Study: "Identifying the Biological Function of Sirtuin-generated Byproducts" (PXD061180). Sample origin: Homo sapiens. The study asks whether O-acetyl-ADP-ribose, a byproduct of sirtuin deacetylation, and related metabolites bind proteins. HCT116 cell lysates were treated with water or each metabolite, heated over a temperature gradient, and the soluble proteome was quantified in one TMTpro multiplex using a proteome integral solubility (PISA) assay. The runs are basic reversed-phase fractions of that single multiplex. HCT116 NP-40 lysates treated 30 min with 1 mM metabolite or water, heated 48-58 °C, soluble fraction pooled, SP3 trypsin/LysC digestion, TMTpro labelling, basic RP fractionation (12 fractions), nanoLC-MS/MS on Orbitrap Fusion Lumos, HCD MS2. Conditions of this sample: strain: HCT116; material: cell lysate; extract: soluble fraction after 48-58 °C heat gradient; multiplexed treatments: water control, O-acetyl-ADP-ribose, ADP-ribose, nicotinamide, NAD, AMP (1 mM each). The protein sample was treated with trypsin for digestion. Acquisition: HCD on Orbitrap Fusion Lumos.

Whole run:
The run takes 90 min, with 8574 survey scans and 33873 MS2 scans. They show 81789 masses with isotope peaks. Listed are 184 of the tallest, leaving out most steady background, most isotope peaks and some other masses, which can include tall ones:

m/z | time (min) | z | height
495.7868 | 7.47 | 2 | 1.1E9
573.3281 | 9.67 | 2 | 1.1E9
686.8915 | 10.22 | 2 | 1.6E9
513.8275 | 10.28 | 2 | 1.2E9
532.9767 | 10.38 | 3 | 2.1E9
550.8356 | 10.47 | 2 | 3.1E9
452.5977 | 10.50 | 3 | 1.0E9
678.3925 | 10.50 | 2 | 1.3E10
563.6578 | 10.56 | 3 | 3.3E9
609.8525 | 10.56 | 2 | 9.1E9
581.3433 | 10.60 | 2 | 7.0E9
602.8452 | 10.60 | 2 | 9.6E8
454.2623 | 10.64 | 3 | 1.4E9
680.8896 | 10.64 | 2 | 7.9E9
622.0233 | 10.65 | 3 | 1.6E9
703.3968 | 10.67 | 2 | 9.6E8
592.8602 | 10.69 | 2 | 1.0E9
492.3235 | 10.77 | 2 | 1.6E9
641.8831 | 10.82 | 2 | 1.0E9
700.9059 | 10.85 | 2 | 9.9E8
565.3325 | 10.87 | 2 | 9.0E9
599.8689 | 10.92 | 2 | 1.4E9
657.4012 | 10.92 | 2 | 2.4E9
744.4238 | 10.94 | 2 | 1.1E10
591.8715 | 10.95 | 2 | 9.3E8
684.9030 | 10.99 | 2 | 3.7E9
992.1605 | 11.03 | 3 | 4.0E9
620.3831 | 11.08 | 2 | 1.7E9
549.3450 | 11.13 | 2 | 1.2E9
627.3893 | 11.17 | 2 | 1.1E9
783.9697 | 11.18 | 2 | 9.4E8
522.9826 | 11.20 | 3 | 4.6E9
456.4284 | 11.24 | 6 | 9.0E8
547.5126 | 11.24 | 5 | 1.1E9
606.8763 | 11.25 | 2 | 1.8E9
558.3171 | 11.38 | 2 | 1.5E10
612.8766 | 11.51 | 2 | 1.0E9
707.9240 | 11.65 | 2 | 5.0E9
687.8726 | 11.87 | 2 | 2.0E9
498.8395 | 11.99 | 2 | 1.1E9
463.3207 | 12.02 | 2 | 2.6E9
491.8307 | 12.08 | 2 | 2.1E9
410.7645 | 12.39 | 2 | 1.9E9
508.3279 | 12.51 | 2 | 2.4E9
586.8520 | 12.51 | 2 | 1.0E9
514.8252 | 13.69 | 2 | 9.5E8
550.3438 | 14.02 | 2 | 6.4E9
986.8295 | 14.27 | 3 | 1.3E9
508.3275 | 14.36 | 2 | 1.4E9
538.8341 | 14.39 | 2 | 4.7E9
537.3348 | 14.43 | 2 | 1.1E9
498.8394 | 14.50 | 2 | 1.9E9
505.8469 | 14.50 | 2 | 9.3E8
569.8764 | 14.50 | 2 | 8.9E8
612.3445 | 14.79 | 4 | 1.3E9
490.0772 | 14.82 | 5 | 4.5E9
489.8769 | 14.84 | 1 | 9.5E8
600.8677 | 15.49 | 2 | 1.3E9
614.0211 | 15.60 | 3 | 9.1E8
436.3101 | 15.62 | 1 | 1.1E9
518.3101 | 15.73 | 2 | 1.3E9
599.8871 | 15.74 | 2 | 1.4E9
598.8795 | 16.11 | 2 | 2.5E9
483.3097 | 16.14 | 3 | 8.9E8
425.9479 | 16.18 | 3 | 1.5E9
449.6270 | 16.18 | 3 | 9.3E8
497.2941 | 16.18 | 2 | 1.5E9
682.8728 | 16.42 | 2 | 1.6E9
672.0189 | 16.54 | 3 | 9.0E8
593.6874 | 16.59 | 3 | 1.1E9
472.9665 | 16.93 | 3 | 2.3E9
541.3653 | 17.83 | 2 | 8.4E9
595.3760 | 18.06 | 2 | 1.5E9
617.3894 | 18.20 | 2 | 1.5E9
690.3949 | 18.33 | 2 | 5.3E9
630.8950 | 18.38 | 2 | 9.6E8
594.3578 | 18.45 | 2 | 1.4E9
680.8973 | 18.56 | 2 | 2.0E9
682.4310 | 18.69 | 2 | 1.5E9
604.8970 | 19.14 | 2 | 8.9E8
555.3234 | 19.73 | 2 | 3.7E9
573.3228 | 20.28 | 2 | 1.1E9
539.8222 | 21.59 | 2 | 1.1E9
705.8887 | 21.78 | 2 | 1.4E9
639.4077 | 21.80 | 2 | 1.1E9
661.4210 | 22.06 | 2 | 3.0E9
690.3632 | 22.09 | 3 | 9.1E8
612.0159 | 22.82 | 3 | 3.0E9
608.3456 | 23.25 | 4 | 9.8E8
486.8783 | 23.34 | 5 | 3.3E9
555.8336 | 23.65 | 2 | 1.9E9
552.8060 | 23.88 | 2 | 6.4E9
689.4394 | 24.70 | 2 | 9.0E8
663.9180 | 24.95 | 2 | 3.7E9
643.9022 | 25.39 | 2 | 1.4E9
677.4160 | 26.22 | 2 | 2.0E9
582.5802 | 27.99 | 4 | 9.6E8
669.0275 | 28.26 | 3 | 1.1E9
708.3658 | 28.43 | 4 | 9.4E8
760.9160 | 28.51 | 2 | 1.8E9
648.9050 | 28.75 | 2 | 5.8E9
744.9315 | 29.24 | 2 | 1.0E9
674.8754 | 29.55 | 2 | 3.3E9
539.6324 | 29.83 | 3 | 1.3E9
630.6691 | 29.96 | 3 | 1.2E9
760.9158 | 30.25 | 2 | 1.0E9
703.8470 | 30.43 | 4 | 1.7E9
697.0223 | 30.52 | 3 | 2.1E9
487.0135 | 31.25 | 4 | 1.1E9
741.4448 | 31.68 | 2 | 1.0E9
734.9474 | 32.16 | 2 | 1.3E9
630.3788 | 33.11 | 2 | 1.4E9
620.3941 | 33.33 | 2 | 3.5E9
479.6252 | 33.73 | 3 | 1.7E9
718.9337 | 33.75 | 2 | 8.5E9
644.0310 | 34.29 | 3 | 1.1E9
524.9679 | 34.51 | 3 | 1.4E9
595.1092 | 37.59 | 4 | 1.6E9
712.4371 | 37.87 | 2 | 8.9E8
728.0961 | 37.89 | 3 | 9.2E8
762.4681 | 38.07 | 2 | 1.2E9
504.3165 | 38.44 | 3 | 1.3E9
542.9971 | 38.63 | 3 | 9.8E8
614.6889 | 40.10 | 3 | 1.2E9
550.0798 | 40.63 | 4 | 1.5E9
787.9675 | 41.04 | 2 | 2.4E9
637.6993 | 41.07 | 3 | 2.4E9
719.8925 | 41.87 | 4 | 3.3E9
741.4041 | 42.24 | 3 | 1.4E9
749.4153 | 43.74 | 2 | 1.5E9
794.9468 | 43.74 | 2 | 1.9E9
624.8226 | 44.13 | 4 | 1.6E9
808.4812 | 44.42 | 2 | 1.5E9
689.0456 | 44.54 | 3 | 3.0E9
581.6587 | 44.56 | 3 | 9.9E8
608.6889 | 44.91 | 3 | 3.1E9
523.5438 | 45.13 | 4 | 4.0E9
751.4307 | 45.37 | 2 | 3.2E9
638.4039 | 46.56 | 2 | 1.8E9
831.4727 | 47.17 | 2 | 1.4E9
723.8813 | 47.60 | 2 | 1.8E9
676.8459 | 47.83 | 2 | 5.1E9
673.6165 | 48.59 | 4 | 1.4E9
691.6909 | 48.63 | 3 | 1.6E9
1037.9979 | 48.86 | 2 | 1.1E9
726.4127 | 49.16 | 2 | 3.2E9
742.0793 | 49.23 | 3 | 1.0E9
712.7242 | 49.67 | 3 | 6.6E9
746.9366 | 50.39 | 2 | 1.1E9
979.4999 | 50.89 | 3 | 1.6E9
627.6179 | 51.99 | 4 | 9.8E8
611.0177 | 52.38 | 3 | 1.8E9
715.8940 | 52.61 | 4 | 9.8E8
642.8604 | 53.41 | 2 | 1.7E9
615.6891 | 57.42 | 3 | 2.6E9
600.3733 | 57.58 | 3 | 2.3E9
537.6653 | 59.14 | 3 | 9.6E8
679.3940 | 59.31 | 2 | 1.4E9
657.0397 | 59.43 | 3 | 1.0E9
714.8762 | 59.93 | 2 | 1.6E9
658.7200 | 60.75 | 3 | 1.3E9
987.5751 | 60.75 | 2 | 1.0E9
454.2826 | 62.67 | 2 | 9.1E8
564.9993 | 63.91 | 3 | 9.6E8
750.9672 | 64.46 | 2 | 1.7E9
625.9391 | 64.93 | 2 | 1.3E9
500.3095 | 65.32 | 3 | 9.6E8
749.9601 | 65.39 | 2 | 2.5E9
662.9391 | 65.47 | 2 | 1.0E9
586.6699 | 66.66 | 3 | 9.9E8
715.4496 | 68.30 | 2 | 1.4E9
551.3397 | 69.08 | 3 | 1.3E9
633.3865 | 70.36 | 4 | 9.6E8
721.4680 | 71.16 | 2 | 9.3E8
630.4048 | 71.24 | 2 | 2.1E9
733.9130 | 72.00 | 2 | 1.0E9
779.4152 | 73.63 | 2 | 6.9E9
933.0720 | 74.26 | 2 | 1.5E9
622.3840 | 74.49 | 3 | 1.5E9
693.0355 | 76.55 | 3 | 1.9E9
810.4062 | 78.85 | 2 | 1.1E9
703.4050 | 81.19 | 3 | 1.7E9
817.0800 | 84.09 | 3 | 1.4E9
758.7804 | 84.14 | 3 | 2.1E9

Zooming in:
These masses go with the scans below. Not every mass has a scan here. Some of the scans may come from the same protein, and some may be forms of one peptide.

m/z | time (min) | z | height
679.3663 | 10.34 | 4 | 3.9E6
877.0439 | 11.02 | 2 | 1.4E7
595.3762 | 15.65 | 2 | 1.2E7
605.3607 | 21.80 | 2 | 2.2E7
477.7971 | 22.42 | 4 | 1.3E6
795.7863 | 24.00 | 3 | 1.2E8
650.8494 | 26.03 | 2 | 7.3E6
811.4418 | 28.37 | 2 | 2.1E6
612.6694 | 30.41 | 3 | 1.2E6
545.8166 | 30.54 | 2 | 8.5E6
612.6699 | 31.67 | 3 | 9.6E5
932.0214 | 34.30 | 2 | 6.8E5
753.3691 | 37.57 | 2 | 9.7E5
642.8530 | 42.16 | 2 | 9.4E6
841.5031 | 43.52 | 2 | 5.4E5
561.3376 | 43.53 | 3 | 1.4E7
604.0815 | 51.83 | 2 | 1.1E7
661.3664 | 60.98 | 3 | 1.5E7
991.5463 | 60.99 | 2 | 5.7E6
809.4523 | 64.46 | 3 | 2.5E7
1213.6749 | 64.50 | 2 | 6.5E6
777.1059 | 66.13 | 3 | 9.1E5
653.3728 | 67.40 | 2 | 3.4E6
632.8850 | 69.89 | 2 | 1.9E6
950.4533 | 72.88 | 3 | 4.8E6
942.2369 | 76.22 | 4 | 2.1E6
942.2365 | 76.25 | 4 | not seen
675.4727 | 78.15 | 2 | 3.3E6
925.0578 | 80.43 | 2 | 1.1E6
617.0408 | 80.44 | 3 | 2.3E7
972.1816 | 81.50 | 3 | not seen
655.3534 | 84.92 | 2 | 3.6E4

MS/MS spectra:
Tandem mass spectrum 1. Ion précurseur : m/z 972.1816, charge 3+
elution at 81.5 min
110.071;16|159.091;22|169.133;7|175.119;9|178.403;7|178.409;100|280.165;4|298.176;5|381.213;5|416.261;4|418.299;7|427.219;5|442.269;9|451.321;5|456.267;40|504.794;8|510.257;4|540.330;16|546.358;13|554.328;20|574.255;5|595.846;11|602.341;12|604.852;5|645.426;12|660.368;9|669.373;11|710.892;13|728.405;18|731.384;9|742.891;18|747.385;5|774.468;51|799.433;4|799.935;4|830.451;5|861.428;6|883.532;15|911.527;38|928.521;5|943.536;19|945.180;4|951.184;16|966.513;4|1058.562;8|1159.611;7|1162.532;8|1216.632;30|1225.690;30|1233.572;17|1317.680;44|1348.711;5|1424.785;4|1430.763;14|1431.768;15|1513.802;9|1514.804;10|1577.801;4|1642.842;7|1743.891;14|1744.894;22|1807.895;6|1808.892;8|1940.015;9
Rank 1: [TMTpro]-LQVEHPVTEM[Oxidation]ITGTDLVEWQLR
Assignment confidence: almost certain
Runners-up: none in contention
Interpreted peaks: y(1) (175.119), y(3) (416.261), y(4) (602.341), y(5) (731.384), y(6) (830.451), y(7) (943.536), y(8) (1058.562), y(9) (1159.611), y(10) (1216.632), y(11) (1317.680), y(12) (1430.763), y(13) (1577.801), y(15) (1807.895), b(1) (418.299), b(2) (546.358), b(3) (645.426), b(4) (774.468), b(5) (911.527), b(5)^2+ (456.267), b(6)^2+ (504.794), b(7)^2+ (554.328), b(8)^2+ (604.852), b(9)^2+ (669.373), b(10)^2+ (742.891), b(11)^2+ (799.433), y(13)-CH4SO (1513.802), y(14)-CH4SO (1642.842), y(15)-CH4SO (1743.891), y(17)-CH4SO (1940.015), b(8)-H2O^2+ (595.846), b(9)-H2O^2+ (660.368), a(5) (883.532), parent-NH3^3+ (966.513), int PVT-H2O (280.165), int PVT (298.176), int PVTE (427.219), int PVTEM[Oxidation] (574.255), Imm-H (110.071), Imm-W (159.091), b(11)^2+ 13C (799.935), y(12) 13C (1431.768), y(13)-CH4SO 13C (1514.804), y(15)-CH4SO 13C (1744.894), y(15) 13C (1808.892)

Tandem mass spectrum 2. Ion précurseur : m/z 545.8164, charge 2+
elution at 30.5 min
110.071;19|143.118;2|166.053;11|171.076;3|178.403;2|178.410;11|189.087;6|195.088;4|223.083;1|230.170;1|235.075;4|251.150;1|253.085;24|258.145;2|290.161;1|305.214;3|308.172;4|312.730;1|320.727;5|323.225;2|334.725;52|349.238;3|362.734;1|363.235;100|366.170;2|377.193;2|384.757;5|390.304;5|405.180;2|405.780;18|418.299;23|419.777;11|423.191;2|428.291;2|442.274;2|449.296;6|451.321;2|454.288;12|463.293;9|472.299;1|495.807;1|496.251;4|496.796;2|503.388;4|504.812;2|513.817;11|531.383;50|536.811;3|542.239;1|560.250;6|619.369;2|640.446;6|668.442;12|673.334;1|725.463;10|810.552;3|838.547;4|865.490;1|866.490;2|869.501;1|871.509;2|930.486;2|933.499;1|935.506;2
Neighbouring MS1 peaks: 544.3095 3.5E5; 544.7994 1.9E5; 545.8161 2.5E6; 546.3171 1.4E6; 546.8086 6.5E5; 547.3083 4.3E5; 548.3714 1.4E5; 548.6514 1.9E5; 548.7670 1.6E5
Rank 1: [TMTpro]-LIHGLSM[Oxidation]
Assignment confidence: almost certain
Runners-up: none in contention
Interpreted peaks: y(1) (166.053), y(2) (253.085), y(3) (366.170), y(4) (423.191), y(5) (560.250), y(6) (673.334), b(1) (418.299), b(2) (531.383), b(3) (668.442), b(4) (725.463), b(4)^2+ (363.235), b(5) (838.547), b(5)^2+ (419.777), b(6)^2+ (463.293), y(2)-CH4SO (189.087), y(2)-H2O (235.075), y(4)-H2O (405.180), y(5)-CH4SO (496.251), y(5)-H2O (542.239), b(6)-H2O^2+ (454.288), a(1) (390.304), a(2) (503.388), a(3) (640.446), a(5) (810.552), parent-CH4SO^2+ (513.817), parent-H2O^2+ (536.811), int HG (195.088), int IH (251.150), int GLS (258.145), int IHG (308.172), Imm-H (110.071), tag ion (305.214)

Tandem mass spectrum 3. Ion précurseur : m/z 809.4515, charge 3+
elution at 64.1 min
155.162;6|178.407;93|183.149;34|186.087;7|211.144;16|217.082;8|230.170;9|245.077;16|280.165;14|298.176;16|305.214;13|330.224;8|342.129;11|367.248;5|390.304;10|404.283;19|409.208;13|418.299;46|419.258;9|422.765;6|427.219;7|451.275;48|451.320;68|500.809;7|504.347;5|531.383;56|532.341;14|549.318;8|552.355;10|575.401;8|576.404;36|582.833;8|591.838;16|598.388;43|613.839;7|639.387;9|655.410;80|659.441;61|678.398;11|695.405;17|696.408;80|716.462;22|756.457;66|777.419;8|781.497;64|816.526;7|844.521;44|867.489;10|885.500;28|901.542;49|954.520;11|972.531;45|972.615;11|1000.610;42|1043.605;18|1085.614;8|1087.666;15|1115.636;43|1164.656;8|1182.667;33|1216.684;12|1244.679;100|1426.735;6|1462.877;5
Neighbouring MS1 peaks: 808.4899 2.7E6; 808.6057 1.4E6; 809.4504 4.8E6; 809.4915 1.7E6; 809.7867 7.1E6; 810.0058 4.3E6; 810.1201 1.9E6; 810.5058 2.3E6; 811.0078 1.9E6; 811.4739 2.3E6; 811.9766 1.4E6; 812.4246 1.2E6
Rank 1: [TMTpro]-IIQGQGVDEPLSETGFK[TMTpro]
Assignment confidence: almost certain
Runners-up: none in contention
Interpreted peaks: y(1) (451.320), y(2) (598.388), y(3) (655.410), y(4) (756.457), y(5) (885.500), y(6) (972.531), y(7) (1085.614), y(8) (1182.667), y(8)^2+ (591.838), y(10) (1426.735), b(1) (418.299), b(2) (531.383), b(3) (659.441), b(4) (716.462), b(5) (844.521), b(6) (901.542), b(7) (1000.610), b(8) (1115.636), b(9) (1244.679), y(5)-H2O (867.489), y(6)-H2O (954.520), y(8)-H2O (1164.656), y(8)-H2O^2+ (582.833), a(1) (390.304), a(5) (816.526), a(7) (972.615), a(9) (1216.684), int PL-CO (183.149), int QG (186.087), int PL (211.144), int SE (217.082), int DE (245.077), int PLS-H2O (280.165), int PLS (298.176), int DEP (342.129), int EPLS (427.219), tag ion (305.214)

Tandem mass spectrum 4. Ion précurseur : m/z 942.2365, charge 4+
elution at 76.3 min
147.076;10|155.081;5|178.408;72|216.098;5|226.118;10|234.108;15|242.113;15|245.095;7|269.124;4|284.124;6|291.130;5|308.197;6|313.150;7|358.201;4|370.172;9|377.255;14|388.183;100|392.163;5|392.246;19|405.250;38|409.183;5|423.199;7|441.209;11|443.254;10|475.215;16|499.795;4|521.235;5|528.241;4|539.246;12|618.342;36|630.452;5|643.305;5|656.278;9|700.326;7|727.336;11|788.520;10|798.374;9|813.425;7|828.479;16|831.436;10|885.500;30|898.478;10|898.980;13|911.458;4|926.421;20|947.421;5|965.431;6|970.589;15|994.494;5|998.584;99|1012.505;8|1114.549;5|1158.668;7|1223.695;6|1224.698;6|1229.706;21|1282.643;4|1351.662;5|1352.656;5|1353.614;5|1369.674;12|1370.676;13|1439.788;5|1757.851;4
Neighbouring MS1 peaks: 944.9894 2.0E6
Rank 1: [TMTpro]-SPEPLGLPQSQSAQALTPPPIPNGSAPEGPASPGSQ
Assignment confidence: highly likely
Runners-up: none in contention
Interpreted peaks: y(1) (147.076), y(2) (234.108), y(3) (291.130), y(4) (388.183), y(5) (475.215), y(7) (643.305), y(8) (700.326), y(10) (926.421), b(1) (392.246), b(3) (618.342), b(5) (828.479), b(6) (885.500), b(7) (998.584), b(9) (1223.695), y(2)-H2O (216.098), y(4)-H2O (370.172), y(6)-H2O (528.241), a(7) (970.589), int GP (155.081), int PQ (226.118), int SPG (242.113), int PNG (269.124), int PEG (284.124), int PPI (308.197), int PQS (313.150), int PPPI (405.250), int PQSQ (441.209), int PEGPAS (539.246), b(9) 13C (1224.698)

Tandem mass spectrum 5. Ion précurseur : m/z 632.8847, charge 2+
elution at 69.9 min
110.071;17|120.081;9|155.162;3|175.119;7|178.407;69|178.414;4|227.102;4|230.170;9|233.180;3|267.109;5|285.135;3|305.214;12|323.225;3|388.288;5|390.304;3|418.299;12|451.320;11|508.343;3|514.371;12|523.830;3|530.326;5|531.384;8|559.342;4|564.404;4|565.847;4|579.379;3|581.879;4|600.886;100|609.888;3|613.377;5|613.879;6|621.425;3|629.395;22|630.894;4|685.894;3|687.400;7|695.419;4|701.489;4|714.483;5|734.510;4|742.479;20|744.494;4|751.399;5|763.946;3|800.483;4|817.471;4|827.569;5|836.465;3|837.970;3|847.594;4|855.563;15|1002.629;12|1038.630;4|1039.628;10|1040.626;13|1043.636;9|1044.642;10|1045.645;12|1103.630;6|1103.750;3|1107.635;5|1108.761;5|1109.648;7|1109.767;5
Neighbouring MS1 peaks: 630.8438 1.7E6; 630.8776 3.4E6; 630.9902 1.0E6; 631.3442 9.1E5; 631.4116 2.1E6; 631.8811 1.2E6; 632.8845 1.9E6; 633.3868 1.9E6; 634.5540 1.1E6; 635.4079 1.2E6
Rank 1: [TMTpro]-AIM[Oxidation]DLLLR
Assignment confidence: less likely
Runners-up: [TMTpro]-ALM[Oxidation]DLLLR - less likely
Interpreted peaks (best match): y(1) (175.119), y(4) (514.371), y(5) (629.395), b(4) (751.399), b(4)-CH4SO (687.400), b(5)-CH4SO (800.483), parent-CH4SO^2+ (600.886), tag ion (305.214)

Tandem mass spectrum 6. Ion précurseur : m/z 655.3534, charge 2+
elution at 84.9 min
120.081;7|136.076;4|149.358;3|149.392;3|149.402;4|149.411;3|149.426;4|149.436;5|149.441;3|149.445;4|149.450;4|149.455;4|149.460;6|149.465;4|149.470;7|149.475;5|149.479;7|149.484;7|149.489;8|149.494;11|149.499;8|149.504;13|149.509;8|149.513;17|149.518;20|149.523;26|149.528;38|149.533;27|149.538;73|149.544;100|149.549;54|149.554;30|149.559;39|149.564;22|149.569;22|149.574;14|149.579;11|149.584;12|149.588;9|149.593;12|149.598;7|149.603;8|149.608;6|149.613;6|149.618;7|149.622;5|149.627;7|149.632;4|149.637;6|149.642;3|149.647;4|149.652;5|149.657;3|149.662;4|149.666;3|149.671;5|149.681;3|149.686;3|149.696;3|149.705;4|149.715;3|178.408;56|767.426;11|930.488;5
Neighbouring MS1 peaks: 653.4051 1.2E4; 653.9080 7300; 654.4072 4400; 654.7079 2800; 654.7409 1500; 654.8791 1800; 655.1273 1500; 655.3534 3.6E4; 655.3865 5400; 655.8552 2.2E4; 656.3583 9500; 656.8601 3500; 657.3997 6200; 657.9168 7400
Rank 1: unidentified

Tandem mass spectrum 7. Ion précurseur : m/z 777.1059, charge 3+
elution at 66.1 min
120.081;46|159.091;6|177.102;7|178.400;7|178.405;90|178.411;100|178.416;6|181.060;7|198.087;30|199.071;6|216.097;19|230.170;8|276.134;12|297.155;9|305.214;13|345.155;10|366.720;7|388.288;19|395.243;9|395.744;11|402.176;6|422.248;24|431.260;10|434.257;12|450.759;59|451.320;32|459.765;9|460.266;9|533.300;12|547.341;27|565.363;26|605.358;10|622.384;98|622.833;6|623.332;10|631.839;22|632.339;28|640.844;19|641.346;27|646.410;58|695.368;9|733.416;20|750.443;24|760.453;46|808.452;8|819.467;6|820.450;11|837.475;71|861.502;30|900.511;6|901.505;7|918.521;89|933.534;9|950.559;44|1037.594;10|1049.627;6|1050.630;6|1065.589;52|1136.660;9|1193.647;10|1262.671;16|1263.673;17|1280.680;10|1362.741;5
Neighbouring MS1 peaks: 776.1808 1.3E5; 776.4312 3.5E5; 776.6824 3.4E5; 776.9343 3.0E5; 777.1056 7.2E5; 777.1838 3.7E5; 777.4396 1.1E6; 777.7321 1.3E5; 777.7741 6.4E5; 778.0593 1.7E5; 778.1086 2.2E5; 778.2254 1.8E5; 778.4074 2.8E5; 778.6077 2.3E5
Rank 1: [TMTpro]-ELVNTGFQSVLSQGNK[TMTpro]
Assignment confidence: almost certain
Runners-up: none in contention
Interpreted peaks: y(1) (451.320), y(2) (565.363), y(3) (622.384), y(4) (750.443), y(5) (837.475), y(6) (950.559), y(7) (1049.627), y(8) (1136.660), b(1) (434.257), b(2) (547.341), b(3) (646.410), b(4) (760.453), b(5) (861.502), b(6) (918.521), b(7) (1065.589), b(8) (1193.647), b(9) (1280.680), y(3)-NH3 (605.358), y(4)-NH3 (733.416), y(5)-H2O (819.467), y(5)-NH3 (820.450), y(6)-NH3 (933.534), b(6)-H2O (900.511), b(9)-H2O (1262.671), a(7) (1037.594), int NT-H2O (198.087), int NT (216.097), int FQ (276.134), Imm-F (120.081), tag ion (305.214), y(7) 13C (1050.630), b(9)-H2O 13C (1263.673)

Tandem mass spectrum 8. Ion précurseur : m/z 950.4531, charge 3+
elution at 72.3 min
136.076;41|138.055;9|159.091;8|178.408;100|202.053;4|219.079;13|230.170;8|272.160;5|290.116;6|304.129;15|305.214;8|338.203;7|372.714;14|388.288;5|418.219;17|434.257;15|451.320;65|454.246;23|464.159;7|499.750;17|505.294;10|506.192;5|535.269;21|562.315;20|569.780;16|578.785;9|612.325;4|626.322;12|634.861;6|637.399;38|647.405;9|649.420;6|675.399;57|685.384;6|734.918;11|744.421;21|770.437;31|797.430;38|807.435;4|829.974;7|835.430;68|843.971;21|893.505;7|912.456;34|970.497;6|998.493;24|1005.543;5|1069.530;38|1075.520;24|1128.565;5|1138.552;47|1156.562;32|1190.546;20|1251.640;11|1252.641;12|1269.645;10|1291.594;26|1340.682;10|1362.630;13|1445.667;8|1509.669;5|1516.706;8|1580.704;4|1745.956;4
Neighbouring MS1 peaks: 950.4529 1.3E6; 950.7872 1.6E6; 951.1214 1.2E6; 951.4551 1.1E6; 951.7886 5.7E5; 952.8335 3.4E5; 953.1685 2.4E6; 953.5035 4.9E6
Rank 1: [TMTpro]-EAGIC[Carbamidomethyl]YASIAM[Oxidation]ATDYDC[Carbamidomethyl]WK[TMTpro]
Assignment confidence: almost certain
Runners-up: none in contention
Interpreted peaks: y(1) (451.320), y(2) (637.399), y(3) (797.430), y(4) (912.456), y(5) (1075.520), y(6) (1190.546), y(7) (1291.594), y(8) (1362.630), y(9) (1509.669), y(10) (1580.704), b(1) (434.257), b(2) (505.294), b(3) (562.315), b(4) (675.399), b(5) (835.430), b(6) (998.493), b(7) (1069.530), b(8) (1156.562), b(9) (1269.645), b(10) (1340.682), y(9)-CH4SO (1445.667), y(10)-CH4SO (1516.706), b(8)-H2O (1138.552), b(9)-H2O (1251.640), a(4) (647.405), a(5) (807.435), a(6) (970.497), a(8) (1128.565), int AM[Oxidation] (219.079), int ASI (272.160), int AM[Oxidation]A (290.116), Imm-Y (136.076), Imm-W (159.091), tag ion (305.214), b(9)-H2O 13C (1252.641)

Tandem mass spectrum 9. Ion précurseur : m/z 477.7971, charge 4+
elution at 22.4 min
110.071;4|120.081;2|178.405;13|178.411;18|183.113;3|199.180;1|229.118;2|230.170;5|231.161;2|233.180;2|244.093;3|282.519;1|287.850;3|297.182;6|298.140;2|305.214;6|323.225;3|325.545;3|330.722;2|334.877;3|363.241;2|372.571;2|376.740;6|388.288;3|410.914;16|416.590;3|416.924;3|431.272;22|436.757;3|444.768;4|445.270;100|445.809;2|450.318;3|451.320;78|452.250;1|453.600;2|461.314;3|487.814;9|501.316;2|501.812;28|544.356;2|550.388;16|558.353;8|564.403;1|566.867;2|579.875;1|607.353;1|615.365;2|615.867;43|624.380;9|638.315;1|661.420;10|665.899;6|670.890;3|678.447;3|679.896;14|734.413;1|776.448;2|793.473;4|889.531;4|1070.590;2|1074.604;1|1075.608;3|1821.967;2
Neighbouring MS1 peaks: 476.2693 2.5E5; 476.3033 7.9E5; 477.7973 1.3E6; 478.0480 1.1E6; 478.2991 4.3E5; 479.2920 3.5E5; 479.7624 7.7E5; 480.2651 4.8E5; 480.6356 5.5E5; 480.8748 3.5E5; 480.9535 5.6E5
Rank 1: [TMTpro]-RPPPHILDQVK[TMTpro]
Assignment confidence: almost certain
Runners-up: none in contention
Interpreted peaks: y(1) (451.320), y(2) (550.388), y(3) (678.447), y(4) (793.473), b(1) (461.314), b(1)^2+ (231.161), b(4)^2+ (376.740), b(5) (889.531), b(5)^2+ (445.270), b(5)^3+ (297.182), b(6)^2+ (501.812), b(6)^3+ (334.877), b(7)^2+ (558.353), b(7)^3+ (372.571), b(8)^2+ (615.867), b(8)^3+ (410.914), b(9)^2+ (679.896), b(9)^3+ (453.600), y(3)-NH3 (661.420), y(4)-NH3 (776.448), y(6)-H2O^2+ (501.316), b(5)-NH3^2+ (436.757), b(8)-NH3^2+ (607.353), b(9)-H2O^2+ (670.890), int LD (229.118), int DQ (244.093), Imm-H (110.071), tag ion (305.214)

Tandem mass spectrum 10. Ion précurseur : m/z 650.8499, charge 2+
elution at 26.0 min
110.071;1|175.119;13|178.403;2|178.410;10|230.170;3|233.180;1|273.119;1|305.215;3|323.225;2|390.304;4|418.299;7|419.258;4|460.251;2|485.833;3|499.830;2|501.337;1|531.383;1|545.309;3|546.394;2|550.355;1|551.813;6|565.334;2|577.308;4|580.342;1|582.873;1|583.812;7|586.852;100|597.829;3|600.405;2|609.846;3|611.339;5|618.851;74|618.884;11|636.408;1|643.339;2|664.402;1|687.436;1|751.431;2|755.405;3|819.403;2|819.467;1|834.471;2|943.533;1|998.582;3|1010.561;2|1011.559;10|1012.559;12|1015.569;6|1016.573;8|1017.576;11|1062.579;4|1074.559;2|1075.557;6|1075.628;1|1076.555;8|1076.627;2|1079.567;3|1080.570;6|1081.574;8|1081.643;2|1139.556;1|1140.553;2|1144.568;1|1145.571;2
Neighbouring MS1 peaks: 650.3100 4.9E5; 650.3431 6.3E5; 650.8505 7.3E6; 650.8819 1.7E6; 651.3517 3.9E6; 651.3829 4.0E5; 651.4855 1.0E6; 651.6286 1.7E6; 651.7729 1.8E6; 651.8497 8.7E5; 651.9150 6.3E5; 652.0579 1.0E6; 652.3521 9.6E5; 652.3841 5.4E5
Rank 1: [TMTpro]-LM[Oxidation]VSM[Oxidation]LDR
Assignment confidence: highly likely
Runners-up: none in contention
Interpreted peaks: y(1) (175.119), b(1) (418.299), b(2) (565.334), b(3) (664.402), b(4) (751.431), b(6) (1011.559), y(2)-NH3 (273.119), y(7)-CH4SO (819.403), b(2)-CH4SO (501.337), b(3)-CH4SO (600.405), b(4)-CH4SO (687.436), b(5)-CH4SO (834.471), b(7)-CH4SO (1062.579), a(1) (390.304), a(3) (636.408), parent-CH4SO^2+ (618.851), tag ion (305.215), b(6) 13C (1012.559)

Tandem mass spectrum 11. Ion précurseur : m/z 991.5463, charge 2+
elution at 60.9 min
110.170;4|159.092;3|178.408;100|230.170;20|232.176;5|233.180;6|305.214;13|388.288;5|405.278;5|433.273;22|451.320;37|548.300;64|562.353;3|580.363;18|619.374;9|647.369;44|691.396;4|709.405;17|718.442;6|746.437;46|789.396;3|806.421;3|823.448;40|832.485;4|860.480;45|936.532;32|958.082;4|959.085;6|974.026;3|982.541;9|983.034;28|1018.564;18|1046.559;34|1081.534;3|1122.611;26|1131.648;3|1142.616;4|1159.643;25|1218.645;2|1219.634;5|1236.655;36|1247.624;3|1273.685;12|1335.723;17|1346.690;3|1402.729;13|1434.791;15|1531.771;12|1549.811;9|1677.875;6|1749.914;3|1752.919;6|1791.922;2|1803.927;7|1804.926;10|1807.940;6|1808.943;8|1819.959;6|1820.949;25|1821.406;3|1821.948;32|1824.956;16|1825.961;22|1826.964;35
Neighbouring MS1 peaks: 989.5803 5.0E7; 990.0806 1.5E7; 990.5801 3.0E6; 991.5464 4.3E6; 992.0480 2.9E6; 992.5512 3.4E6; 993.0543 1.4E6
Rank 1: [TMTpro]-QDVVNWLNEEK[TMTpro]
Assignment confidence: almost certain
Runners-up: none in contention
Interpreted peaks: y(1) (451.320), y(2) (580.363), y(3) (709.405), y(4) (823.448), y(5) (936.532), y(6) (1122.611), y(7) (1236.655), y(8) (1335.723), y(9) (1434.791), y(10) (1549.811), b(1) (433.273), b(2) (548.300), b(3) (647.369), b(4) (746.437), b(5) (860.480), b(6) (1046.559), b(7) (1159.643), b(8) (1273.685), b(9) (1402.729), b(10) (1531.771), y(2)-H2O (562.353), y(3)-H2O (691.396), y(4)-NH3 (806.421), y(7)-H2O (1218.645), y(7)-NH3 (1219.634), b(7)-NH3 (1142.616), a(1) (405.278), a(3) (619.374), a(4) (718.442), a(5) (832.485), a(6) (1018.564), a(7) (1131.648), parent-H2O^2+ (982.541), parent-NH3^2+ (983.034), Imm-W (159.092), tag ion (305.214)

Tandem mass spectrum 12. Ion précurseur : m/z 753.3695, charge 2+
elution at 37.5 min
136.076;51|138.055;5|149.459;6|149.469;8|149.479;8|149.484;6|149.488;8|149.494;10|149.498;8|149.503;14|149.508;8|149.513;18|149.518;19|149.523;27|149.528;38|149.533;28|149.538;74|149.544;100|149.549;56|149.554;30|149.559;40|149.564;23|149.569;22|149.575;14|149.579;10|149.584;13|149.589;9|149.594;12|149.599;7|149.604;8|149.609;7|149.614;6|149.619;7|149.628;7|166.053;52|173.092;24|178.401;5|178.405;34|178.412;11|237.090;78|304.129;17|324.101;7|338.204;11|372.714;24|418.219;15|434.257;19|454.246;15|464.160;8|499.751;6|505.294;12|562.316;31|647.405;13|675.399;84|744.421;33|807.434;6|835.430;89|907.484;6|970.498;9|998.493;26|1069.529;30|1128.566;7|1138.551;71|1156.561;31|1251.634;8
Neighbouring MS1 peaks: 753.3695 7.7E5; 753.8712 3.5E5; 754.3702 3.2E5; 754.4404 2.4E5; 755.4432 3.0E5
Relative to scan 8, the neutral mass is about 1343.61 Da lighter. The peaks in common include scan 8's b(1), b(2), b(3), b(4), b(5), b(6), b(7) and b(8). Moved by the same mass: scan 8's y(9) to 166.053 (y(1) here), y(10) to 237.090 (y(2) here).
Rank 1: [TMTpro]-EAGIC[Carbamidomethyl]YASIAM[Oxidation]
Assignment confidence: almost certain
Runners-up: none in contention
Interpreted peaks: y(1) (166.053), y(2) (237.090), b(1) (434.257), b(2) (505.294), b(3) (562.316), b(4) (675.399), b(5) (835.430), b(6) (998.493), b(7) (1069.529), b(8) (1156.561), y(2)-CH4SO (173.092), b(8)-H2O (1138.551), b(9)-H2O (1251.634), a(4) (647.405), a(5) (807.434), a(6) (970.498), a(8) (1128.566), Imm-Y (136.076)

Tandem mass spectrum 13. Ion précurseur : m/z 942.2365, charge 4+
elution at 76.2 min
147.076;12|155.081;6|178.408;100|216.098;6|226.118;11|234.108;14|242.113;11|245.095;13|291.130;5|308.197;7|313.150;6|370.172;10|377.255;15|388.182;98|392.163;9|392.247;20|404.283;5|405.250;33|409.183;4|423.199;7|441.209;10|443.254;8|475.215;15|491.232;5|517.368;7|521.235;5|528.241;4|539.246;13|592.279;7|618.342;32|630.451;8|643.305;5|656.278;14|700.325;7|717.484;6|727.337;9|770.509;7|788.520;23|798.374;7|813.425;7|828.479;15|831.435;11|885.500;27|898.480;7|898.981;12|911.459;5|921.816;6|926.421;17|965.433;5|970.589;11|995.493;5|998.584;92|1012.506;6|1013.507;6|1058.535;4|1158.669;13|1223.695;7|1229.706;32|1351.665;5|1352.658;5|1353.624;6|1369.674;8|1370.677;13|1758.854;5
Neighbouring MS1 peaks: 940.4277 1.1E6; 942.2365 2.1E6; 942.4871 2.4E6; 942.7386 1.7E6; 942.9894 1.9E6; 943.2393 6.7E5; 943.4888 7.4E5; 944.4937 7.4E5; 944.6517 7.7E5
Same precursor as scan 4 and at about the same time. Shared peaks include that scan's y(1), y(2), y(3), y(4), y(5), y(7), y(8) and y(10).
Rank 1: [TMTpro]-SPEPLGLPQSQSAQALTPPPIPNGSAPEGPASPGSQ
Assignment confidence: highly likely
Runners-up: none in contention
Interpreted peaks: y(1) (147.076), y(2) (234.108), y(3) (291.130), y(4) (388.182), y(5) (475.215), y(7) (643.305), y(8) (700.325), y(10) (926.421), b(1) (392.247), b(3) (618.342), b(5) (828.479), b(6) (885.500), b(7) (998.584), b(9) (1223.695), y(2)-H2O (216.098), y(4)-H2O (370.172), y(6)-H2O (528.241), a(7) (970.589), int GP (155.081), int PQ (226.118), int SPG (242.113), int PPI (308.197), int PQS (313.150), int PPPI (405.250), int PQSQ (441.209), int PEGPAS (539.246)

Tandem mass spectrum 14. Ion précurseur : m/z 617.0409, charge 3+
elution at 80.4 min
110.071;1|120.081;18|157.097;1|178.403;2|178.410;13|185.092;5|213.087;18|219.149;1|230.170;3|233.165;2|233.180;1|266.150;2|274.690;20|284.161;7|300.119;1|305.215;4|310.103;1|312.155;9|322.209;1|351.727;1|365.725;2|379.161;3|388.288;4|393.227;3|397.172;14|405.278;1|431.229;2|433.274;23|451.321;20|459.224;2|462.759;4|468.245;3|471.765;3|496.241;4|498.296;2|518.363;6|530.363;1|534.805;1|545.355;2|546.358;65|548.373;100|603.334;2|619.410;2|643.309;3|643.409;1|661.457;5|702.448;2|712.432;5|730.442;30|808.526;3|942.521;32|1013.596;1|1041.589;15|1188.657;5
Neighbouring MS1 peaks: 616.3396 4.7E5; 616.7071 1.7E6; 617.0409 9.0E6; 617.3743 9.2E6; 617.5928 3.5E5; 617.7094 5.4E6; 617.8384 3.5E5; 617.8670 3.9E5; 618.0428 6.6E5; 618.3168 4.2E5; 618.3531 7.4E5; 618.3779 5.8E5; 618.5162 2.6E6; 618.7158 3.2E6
Rank 1: [TMTpro]-QIPSPDVFLPK[TMTpro]
Assignment confidence: almost certain
Runners-up: none in contention
Interpreted peaks: y(1) (451.321), y(2) (548.373), y(2)^2+ (274.690), y(3) (661.457), y(4) (808.526), b(1) (433.274), b(2) (546.358), b(3) (643.409), b(4) (730.442), b(6) (942.521), b(7) (1041.589), b(8) (1188.657), y(2)-H2O (530.363), b(4)-H2O (712.432), a(1) (405.278), a(2) (518.363), a(4) (702.448), a(7) (1013.596), int PS-CO (157.097), int PS (185.092), int PD (213.087), int SPD (300.119), int PDV (312.155), int PSPD (397.172), int PDVF (459.224), int PSPDV (496.241), int PSPDVF (643.309), Imm-F (120.081), tag ion (305.215)

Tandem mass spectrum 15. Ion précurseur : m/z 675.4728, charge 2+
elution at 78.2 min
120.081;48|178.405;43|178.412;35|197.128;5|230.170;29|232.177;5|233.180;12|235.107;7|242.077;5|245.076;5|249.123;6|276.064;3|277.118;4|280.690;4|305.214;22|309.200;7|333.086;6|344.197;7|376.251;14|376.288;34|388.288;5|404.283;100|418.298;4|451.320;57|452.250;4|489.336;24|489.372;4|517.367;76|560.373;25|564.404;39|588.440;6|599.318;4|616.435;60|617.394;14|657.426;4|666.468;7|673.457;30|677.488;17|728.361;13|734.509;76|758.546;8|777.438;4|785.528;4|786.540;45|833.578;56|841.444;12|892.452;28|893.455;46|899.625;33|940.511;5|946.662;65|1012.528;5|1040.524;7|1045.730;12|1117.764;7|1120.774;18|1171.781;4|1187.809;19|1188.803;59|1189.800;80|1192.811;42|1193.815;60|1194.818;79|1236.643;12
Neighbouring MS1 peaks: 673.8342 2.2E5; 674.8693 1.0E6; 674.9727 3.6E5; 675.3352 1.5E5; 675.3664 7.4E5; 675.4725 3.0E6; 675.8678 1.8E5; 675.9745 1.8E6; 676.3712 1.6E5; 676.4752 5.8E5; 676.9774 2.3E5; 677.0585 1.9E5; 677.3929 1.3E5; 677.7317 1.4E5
Rank 1: [TMTpro]-VIVGLLK[TMTpro]
Assignment confidence: highly likely
Runners-up: none in contention
Interpreted peaks: y(1) (451.320), y(2) (564.404), y(3) (677.488), y(4) (734.509), y(5) (833.578), y(6) (946.662), b(1) (404.283), b(2) (517.367), b(3) (616.435), b(4) (673.457), b(5) (786.540), b(6) (899.625), a(1) (376.288), a(2) (489.372), a(3) (588.440), a(5) (758.546), parent-H2O^2+ (666.468), tag ion (305.214)

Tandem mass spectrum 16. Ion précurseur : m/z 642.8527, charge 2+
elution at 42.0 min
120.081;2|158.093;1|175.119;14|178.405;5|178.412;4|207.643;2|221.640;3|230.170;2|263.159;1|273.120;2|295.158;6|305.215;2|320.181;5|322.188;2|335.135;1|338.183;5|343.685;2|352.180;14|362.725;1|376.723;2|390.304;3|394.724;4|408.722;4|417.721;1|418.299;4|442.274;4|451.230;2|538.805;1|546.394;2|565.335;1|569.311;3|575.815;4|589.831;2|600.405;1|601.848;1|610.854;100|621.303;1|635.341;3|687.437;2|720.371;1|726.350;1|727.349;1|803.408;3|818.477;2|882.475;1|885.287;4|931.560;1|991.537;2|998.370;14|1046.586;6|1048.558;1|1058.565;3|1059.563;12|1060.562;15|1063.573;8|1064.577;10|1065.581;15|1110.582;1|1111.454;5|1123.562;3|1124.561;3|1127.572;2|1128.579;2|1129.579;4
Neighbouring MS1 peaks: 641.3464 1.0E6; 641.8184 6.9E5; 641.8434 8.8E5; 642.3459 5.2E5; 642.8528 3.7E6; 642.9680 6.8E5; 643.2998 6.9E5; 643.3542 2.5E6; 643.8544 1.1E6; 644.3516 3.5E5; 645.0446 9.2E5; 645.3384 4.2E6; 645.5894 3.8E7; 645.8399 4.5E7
Compared with scan 10, this peptide measures about 15.99 Da lighter. Recurring here: scan 10's b(1), b(2) and y(1).
Rank 1: [TMTpro]-LM[Oxidation]VSMLDR
Assignment confidence: highly likely
Runners-up: none in contention
Interpreted peaks: y(1) (175.119), y(5) (621.303), y(6) (720.371), b(1) (418.299), b(2) (565.335), b(5) (882.475), b(7) (1110.582), y(1)-NH3 (158.093), y(2)-NH3 (273.120), y(6)-NH3^2+ (352.180), y(7)-CH4SO (803.408), b(3)-CH4SO (600.405), b(4)-CH4SO (687.437), b(5)-CH4SO (818.477), b(6)-CH4SO (931.560), b(7)-CH4SO (1046.586), a(1) (390.304), parent-CH4SO^2+ (610.854), tag ion (305.215)

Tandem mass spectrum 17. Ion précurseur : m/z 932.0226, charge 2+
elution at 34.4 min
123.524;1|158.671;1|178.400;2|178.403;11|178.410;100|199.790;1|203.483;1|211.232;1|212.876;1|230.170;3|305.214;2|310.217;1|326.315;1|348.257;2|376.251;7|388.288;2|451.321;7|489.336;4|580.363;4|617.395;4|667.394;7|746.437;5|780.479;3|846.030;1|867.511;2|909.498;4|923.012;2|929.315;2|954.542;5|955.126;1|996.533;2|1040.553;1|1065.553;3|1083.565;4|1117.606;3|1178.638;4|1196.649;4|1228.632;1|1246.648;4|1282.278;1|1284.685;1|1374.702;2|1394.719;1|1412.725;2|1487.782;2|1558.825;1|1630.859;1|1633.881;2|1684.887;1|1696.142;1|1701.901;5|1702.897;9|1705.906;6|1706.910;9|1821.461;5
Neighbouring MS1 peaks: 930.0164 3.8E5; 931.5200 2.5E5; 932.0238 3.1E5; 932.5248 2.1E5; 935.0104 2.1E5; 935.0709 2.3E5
Rank 1: [TMTpro]-ALQEYSSISEK[TMTpro]
Assignment confidence: almost certain
Runners-up: none in contention
Interpreted peaks: y(1) (451.321), y(2) (580.363), y(3) (667.394), y(4) (780.479), y(5) (867.511), y(6) (954.542), y(7) (1117.606), y(8) (1246.648), y(9) (1374.702), y(10) (1487.782), b(1) (376.251), b(2) (489.336), b(3) (617.395), b(4) (746.437), b(5) (909.498), b(6) (996.533), b(7) (1083.565), b(8) (1196.649), b(10) (1412.725), y(8)-H2O (1228.632), b(7)-H2O (1065.553), b(8)-H2O (1178.638), b(10)-H2O (1394.719), a(1) (348.257), parent-H2O^2+ (923.012), tag ion (305.214)

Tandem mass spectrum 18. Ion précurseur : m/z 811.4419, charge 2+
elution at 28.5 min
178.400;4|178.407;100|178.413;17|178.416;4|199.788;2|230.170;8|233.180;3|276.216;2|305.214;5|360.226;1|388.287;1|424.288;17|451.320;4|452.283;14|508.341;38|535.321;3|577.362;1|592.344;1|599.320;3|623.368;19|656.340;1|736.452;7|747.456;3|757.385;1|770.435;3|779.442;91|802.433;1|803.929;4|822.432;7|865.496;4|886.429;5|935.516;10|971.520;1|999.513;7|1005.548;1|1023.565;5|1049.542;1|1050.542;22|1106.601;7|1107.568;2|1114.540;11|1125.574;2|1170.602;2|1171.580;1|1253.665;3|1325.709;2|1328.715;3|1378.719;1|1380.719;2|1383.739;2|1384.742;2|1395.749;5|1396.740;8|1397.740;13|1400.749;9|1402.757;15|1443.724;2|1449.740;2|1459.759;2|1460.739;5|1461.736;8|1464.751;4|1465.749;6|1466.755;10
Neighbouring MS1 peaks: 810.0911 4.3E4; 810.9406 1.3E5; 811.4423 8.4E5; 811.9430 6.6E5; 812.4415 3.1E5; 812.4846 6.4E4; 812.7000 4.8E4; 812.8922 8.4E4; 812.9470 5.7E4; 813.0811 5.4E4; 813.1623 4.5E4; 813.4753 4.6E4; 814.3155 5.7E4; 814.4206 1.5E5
Rank 1: [TMTpro]-FM[Oxidation]GTELN[Deamidated]GK[TMTpro]
Assignment confidence: almost certain
Runners-up: none in contention
Interpreted peaks: y(1) (451.320), y(2) (508.341), y(3) (623.368), y(4) (736.452), y(5) (865.496), y(7) (1023.565), y(8) (1170.602), b(1) (452.283), b(2) (599.320), b(3) (656.340), b(4) (757.385), b(5) (886.429), b(6) (999.513), b(7) (1114.540), y(7)-H2O (1005.548), y(8)-CH4SO (1106.601), b(2)-CH4SO (535.321), b(3)-CH4SO (592.344), b(5)-CH4SO (822.432), b(6)-CH4SO (935.516), b(7)-CH4SO (1050.542), b(8)-CH4SO (1107.568), a(1) (424.288), a(6) (971.520), parent-CH4SO^2+ (779.442), parent-H2O^2+ (802.433), tag ion (305.214)

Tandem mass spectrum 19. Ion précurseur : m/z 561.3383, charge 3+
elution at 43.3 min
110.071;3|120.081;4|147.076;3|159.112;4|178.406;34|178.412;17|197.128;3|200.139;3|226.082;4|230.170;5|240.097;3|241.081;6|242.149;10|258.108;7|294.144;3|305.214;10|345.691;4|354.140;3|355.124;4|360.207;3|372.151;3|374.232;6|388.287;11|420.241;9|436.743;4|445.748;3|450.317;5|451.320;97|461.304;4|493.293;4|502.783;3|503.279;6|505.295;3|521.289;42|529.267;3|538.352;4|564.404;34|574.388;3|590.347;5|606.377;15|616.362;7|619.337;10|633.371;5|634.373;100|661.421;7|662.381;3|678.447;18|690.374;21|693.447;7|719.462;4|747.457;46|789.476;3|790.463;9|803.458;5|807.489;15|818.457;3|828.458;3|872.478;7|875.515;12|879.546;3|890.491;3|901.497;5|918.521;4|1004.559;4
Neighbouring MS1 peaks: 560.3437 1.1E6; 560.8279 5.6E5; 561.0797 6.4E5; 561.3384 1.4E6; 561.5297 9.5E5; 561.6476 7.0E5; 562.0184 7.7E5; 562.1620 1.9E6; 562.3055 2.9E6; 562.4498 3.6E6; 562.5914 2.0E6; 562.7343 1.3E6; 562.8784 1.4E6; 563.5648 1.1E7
Rank 1: [TMTpro]-DTILQENLK[TMTpro]
Assignment confidence: almost certain
Runners-up: none in contention
Interpreted peaks: y(1) (451.320), y(2) (564.404), y(3) (678.447), y(4) (807.489), b(1) (420.241), b(2) (521.289), b(3) (634.373), b(4) (747.457), b(5) (875.515), b(6) (1004.559), y(3)-NH3 (661.421), y(4)-H2O (789.476), y(4)-NH3 (790.463), y(5)-NH3 (918.521), b(2)-H2O (503.279), b(3)-H2O (616.362), a(2) (493.293), a(3) (606.377), a(4) (719.462), int QE-H2O (240.097), int LQ (242.149), int QE (258.108), int QEN-H2O (354.140), int QEN (372.151), tag ion (305.214)
Probably co-isolated: [TMTpro]-EANAISVELK[TMTpro], 3+, precursor 561.34. Ions: b(2) (505.295), b(3) (619.337), b(4) (690.374), y(3) (693.447), b(5) (803.458), y(5) (879.546), b(6) (890.491)

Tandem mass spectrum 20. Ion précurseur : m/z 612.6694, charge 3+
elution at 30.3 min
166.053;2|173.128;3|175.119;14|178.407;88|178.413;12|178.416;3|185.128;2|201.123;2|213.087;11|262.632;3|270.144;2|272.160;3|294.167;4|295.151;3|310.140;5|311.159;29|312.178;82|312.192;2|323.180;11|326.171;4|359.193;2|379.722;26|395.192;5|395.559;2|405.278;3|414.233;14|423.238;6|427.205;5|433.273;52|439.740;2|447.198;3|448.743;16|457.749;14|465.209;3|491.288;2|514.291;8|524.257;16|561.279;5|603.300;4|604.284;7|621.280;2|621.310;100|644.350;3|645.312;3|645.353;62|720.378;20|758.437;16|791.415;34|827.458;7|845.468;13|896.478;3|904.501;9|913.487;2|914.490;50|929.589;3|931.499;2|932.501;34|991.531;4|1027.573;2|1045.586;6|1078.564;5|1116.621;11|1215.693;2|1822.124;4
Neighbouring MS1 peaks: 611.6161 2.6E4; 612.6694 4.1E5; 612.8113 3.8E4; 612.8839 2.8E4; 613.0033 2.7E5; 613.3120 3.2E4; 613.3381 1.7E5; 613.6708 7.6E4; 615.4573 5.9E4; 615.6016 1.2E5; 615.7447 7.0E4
Rank 1: [TMTpro]-QPDLSSIAVPPDHR
Assignment confidence: almost certain
Runners-up: none in contention
Interpreted peaks: y(1) (175.119), y(2) (312.178), y(3) (427.205), y(4) (524.257), y(4)^2+ (262.632), y(5) (621.310), y(5)^2+ (311.159), y(6) (720.378), y(7) (791.415), y(8) (904.501), y(9) (991.531), y(10) (1078.564), b(1) (433.273), b(3) (645.353), b(4) (758.437), b(5) (845.468), b(6) (932.501), b(7) (1045.586), b(8) (1116.621), b(9) (1215.693), y(2)-H2O (294.167), y(2)-NH3 (295.151), y(5)-H2O (603.300), y(5)-NH3 (604.284), b(5)-H2O (827.458), b(6)-H2O (914.490), b(7)-H2O (1027.573), a(1) (405.278), int LS-CO (173.128), int IA (185.128), int LS (201.123), int PD (213.087), int SIA (272.160), int PPD (310.140), int PDL (326.171), int SSIA (359.193), int PPDH (447.198)

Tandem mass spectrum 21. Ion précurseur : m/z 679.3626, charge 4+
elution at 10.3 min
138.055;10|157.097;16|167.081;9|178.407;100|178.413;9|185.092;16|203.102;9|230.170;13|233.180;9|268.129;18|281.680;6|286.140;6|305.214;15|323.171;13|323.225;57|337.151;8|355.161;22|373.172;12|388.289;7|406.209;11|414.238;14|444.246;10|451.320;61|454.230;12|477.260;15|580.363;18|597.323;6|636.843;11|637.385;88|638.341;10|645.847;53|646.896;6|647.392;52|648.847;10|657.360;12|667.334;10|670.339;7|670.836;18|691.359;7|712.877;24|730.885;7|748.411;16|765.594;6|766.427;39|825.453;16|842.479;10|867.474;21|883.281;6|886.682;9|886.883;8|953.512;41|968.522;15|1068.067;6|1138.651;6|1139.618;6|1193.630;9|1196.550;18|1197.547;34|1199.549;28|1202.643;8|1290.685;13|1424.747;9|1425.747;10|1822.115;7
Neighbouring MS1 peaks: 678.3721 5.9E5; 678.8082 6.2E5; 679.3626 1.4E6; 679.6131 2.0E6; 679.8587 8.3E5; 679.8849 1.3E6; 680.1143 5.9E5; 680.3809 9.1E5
Rank 1: [TMTpro]-PSTSVPASGAHQPPQTTEGEK[TMTpro]
Assignment confidence: highly likely
Runners-up: none in contention
Interpreted peaks: y(1) (451.320), y(2) (580.363), y(3) (637.385), y(4) (766.427), y(5) (867.474), y(6) (968.522), y(8) (1193.630), y(8)^2+ (597.323), y(9) (1290.685), y(9)^2+ (645.847), b(11)^2+ (648.847), b(12) (1424.747), b(12)^2+ (712.877), y(2)-H2O^2+ (281.680), y(4)-H2O (748.411), y(9)-H2O^2+ (636.843), int QPP (323.171), tag ion (305.214), b(12) 13C (1425.747)

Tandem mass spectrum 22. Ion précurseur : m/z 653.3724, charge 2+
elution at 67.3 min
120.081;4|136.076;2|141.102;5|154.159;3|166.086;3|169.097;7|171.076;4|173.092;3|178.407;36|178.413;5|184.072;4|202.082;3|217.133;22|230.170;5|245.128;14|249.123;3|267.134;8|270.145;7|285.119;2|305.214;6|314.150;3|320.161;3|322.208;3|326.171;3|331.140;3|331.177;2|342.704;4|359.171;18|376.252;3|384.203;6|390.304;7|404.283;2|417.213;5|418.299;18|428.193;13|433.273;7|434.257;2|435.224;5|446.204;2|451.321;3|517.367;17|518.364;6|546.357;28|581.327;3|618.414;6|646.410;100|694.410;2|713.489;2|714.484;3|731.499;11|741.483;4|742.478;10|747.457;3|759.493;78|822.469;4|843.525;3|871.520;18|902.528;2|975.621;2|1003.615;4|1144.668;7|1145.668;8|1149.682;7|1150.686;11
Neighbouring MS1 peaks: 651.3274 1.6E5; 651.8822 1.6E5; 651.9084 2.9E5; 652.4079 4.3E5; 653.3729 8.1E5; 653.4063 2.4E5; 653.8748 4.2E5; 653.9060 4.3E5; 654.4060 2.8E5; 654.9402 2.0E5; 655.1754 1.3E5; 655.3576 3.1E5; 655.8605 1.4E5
Rank 1: [TMTpro]-AGLPVEPATF
Assignment confidence: almost certain
Runners-up: none in contention
Interpreted peaks: y(1) (166.086), y(2) (267.134), y(4) (435.224), b(1) (376.252), b(2) (433.273), b(3) (546.357), b(5) (742.478), b(6) (871.520), y(2)-H2O (249.123), y(3)-H2O (320.161), y(4)-H2O (417.213), a(3) (518.364), a(5) (714.484), a(6) (843.525), Imm-F (120.081), tag ion (305.214)

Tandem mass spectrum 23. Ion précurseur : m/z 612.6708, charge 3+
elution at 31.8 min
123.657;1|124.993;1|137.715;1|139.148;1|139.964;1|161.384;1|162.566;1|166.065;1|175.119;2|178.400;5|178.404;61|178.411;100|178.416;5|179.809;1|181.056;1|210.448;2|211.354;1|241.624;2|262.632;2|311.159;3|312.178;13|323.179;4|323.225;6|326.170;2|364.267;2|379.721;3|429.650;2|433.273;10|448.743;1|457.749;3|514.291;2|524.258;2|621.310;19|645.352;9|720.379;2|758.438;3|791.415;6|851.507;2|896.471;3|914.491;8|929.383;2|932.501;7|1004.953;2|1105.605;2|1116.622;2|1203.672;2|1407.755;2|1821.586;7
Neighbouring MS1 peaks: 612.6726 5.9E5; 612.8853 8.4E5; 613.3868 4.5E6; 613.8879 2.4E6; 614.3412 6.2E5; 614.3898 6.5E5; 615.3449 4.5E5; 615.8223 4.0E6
Same precursor as scan 20, but 2 min later. Shared peaks include scan 20's y(1), y(2), y(4), y(4)^2+, y(5), y(5)^2+, y(6) and y(7).
Rank 1: [TMTpro]-QPDLSSIAVPPDHR
Assignment confidence: almost certain
Runners-up: none in contention
Interpreted peaks: y(1) (175.119), y(2) (312.178), y(4) (524.258), y(4)^2+ (262.632), y(5) (621.310), y(5)^2+ (311.159), y(6) (720.379), y(7) (791.415), b(1) (433.273), b(3) (645.352), b(4) (758.438), b(6) (932.501), b(8) (1116.622), b(6)-H2O (914.491), int PDL (326.170)

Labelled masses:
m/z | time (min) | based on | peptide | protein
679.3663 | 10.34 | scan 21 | [TMTpro]-PSTSVPASGAHQPPQTTEGEK[TMTpro] | PPP6R1
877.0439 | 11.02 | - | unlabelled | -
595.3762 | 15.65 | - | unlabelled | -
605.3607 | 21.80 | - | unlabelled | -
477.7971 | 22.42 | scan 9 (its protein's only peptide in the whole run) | [TMTpro]-RPPPHILDQVK[TMTpro] | INTS1 (rests on one peptide)
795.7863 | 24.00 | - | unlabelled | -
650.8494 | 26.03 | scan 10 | [TMTpro]-LM[Oxidation]VSM[Oxidation]LDR | SRI
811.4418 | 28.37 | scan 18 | [TMTpro]-FM[Oxidation]GTELN[Deamidated]GK[TMTpro] | PHGDH
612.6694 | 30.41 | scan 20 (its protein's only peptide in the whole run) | [TMTpro]-QPDLSSIAVPPDHR | MGAT1 (rests on one peptide)
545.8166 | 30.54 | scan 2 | [TMTpro]-LIHGLSM[Oxidation] | CUL2
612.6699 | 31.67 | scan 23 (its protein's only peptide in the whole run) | [TMTpro]-QPDLSSIAVPPDHR | MGAT1 (rests on one peptide)
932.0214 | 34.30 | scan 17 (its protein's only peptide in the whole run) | [TMTpro]-ALQEYSSISEK[TMTpro] | C8orf76 (or a close relative) (rests on one peptide)
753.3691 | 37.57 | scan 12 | [TMTpro]-EAGIC[Carbamidomethyl]YASIAM[Oxidation] | MTAP
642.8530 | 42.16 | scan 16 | [TMTpro]-LM[Oxidation]VSMLDR | SRI
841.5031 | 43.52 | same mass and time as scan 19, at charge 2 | [TMTpro]-DTILQENLK[TMTpro] | GNA12
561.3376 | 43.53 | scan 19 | [TMTpro]-DTILQENLK[TMTpro] | GNA12
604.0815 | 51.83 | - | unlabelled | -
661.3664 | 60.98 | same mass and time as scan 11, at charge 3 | [TMTpro]-QDVVNWLNEEK[TMTpro] | PPP6R1
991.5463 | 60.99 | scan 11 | [TMTpro]-QDVVNWLNEEK[TMTpro] | PPP6R1
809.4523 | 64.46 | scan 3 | [TMTpro]-IIQGQGVDEPLSETGFK[TMTpro] | TIGAR
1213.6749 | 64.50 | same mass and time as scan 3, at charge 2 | [TMTpro]-IIQGQGVDEPLSETGFK[TMTpro] | TIGAR
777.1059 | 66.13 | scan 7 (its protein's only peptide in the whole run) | [TMTpro]-ELVNTGFQSVLSQGNK[TMTpro] | LARP1B (rests on one peptide)
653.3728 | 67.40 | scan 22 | [TMTpro]-AGLPVEPATF | GNA12
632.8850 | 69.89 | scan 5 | [TMTpro]-AIM[Oxidation]DLLLR (only a guess) | PPP6R1 (or a close relative), if the peptide is right
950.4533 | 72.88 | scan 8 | [TMTpro]-EAGIC[Carbamidomethyl]YASIAM[Oxidation]ATDYDC[Carbamidomethyl]WK[TMTpro] | MTAP
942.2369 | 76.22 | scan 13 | [TMTpro]-SPEPLGLPQSQSAQALTPPPIPNGSAPEGPASPGSQ | PPP6R1
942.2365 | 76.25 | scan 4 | [TMTpro]-SPEPLGLPQSQSAQALTPPPIPNGSAPEGPASPGSQ | PPP6R1
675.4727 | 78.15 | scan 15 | [TMTpro]-VIVGLLK[TMTpro] | PHGDH (or a close relative)
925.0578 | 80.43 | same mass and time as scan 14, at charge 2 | [TMTpro]-QIPSPDVFLPK[TMTpro] | ATP2B4
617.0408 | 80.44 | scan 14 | [TMTpro]-QIPSPDVFLPK[TMTpro] | ATP2B4
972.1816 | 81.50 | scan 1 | [TMTpro]-LQVEHPVTEM[Oxidation]ITGTDLVEWQLR | MCCC1
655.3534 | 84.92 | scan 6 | unlabelled | -

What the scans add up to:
- Scans 4, 11, 13 and 21: 3 peptides of Serine/threonine-protein phosphatase 6 regulatory subunit 1 (PPP6R1, Q9UPN7). These scans cover residues 180-190 and 825-881 of its 881 residues. Scan 5 may belong here too.
- Scans 8 and 12: 2 peptides of S-methyl-5'-thioadenosine phosphorylase (MTAP, Q13126). These scans cover residues 207-225 of its 283 residues.
- Scans 15 and 18: 2 peptides of D-3-phosphoglycerate dehydrogenase (PHGDH, O43175). These scans cover residues 138-146 and 374-380 of its 533 residues. 1 of the peptides could also come from a close relative.
- Scans 19 and 22: 2 peptides of Guanine nucleotide-binding protein subunit alpha-12 (GNA12, Q03113). These scans cover residues 138-147 and 368-376 of its 381 residues.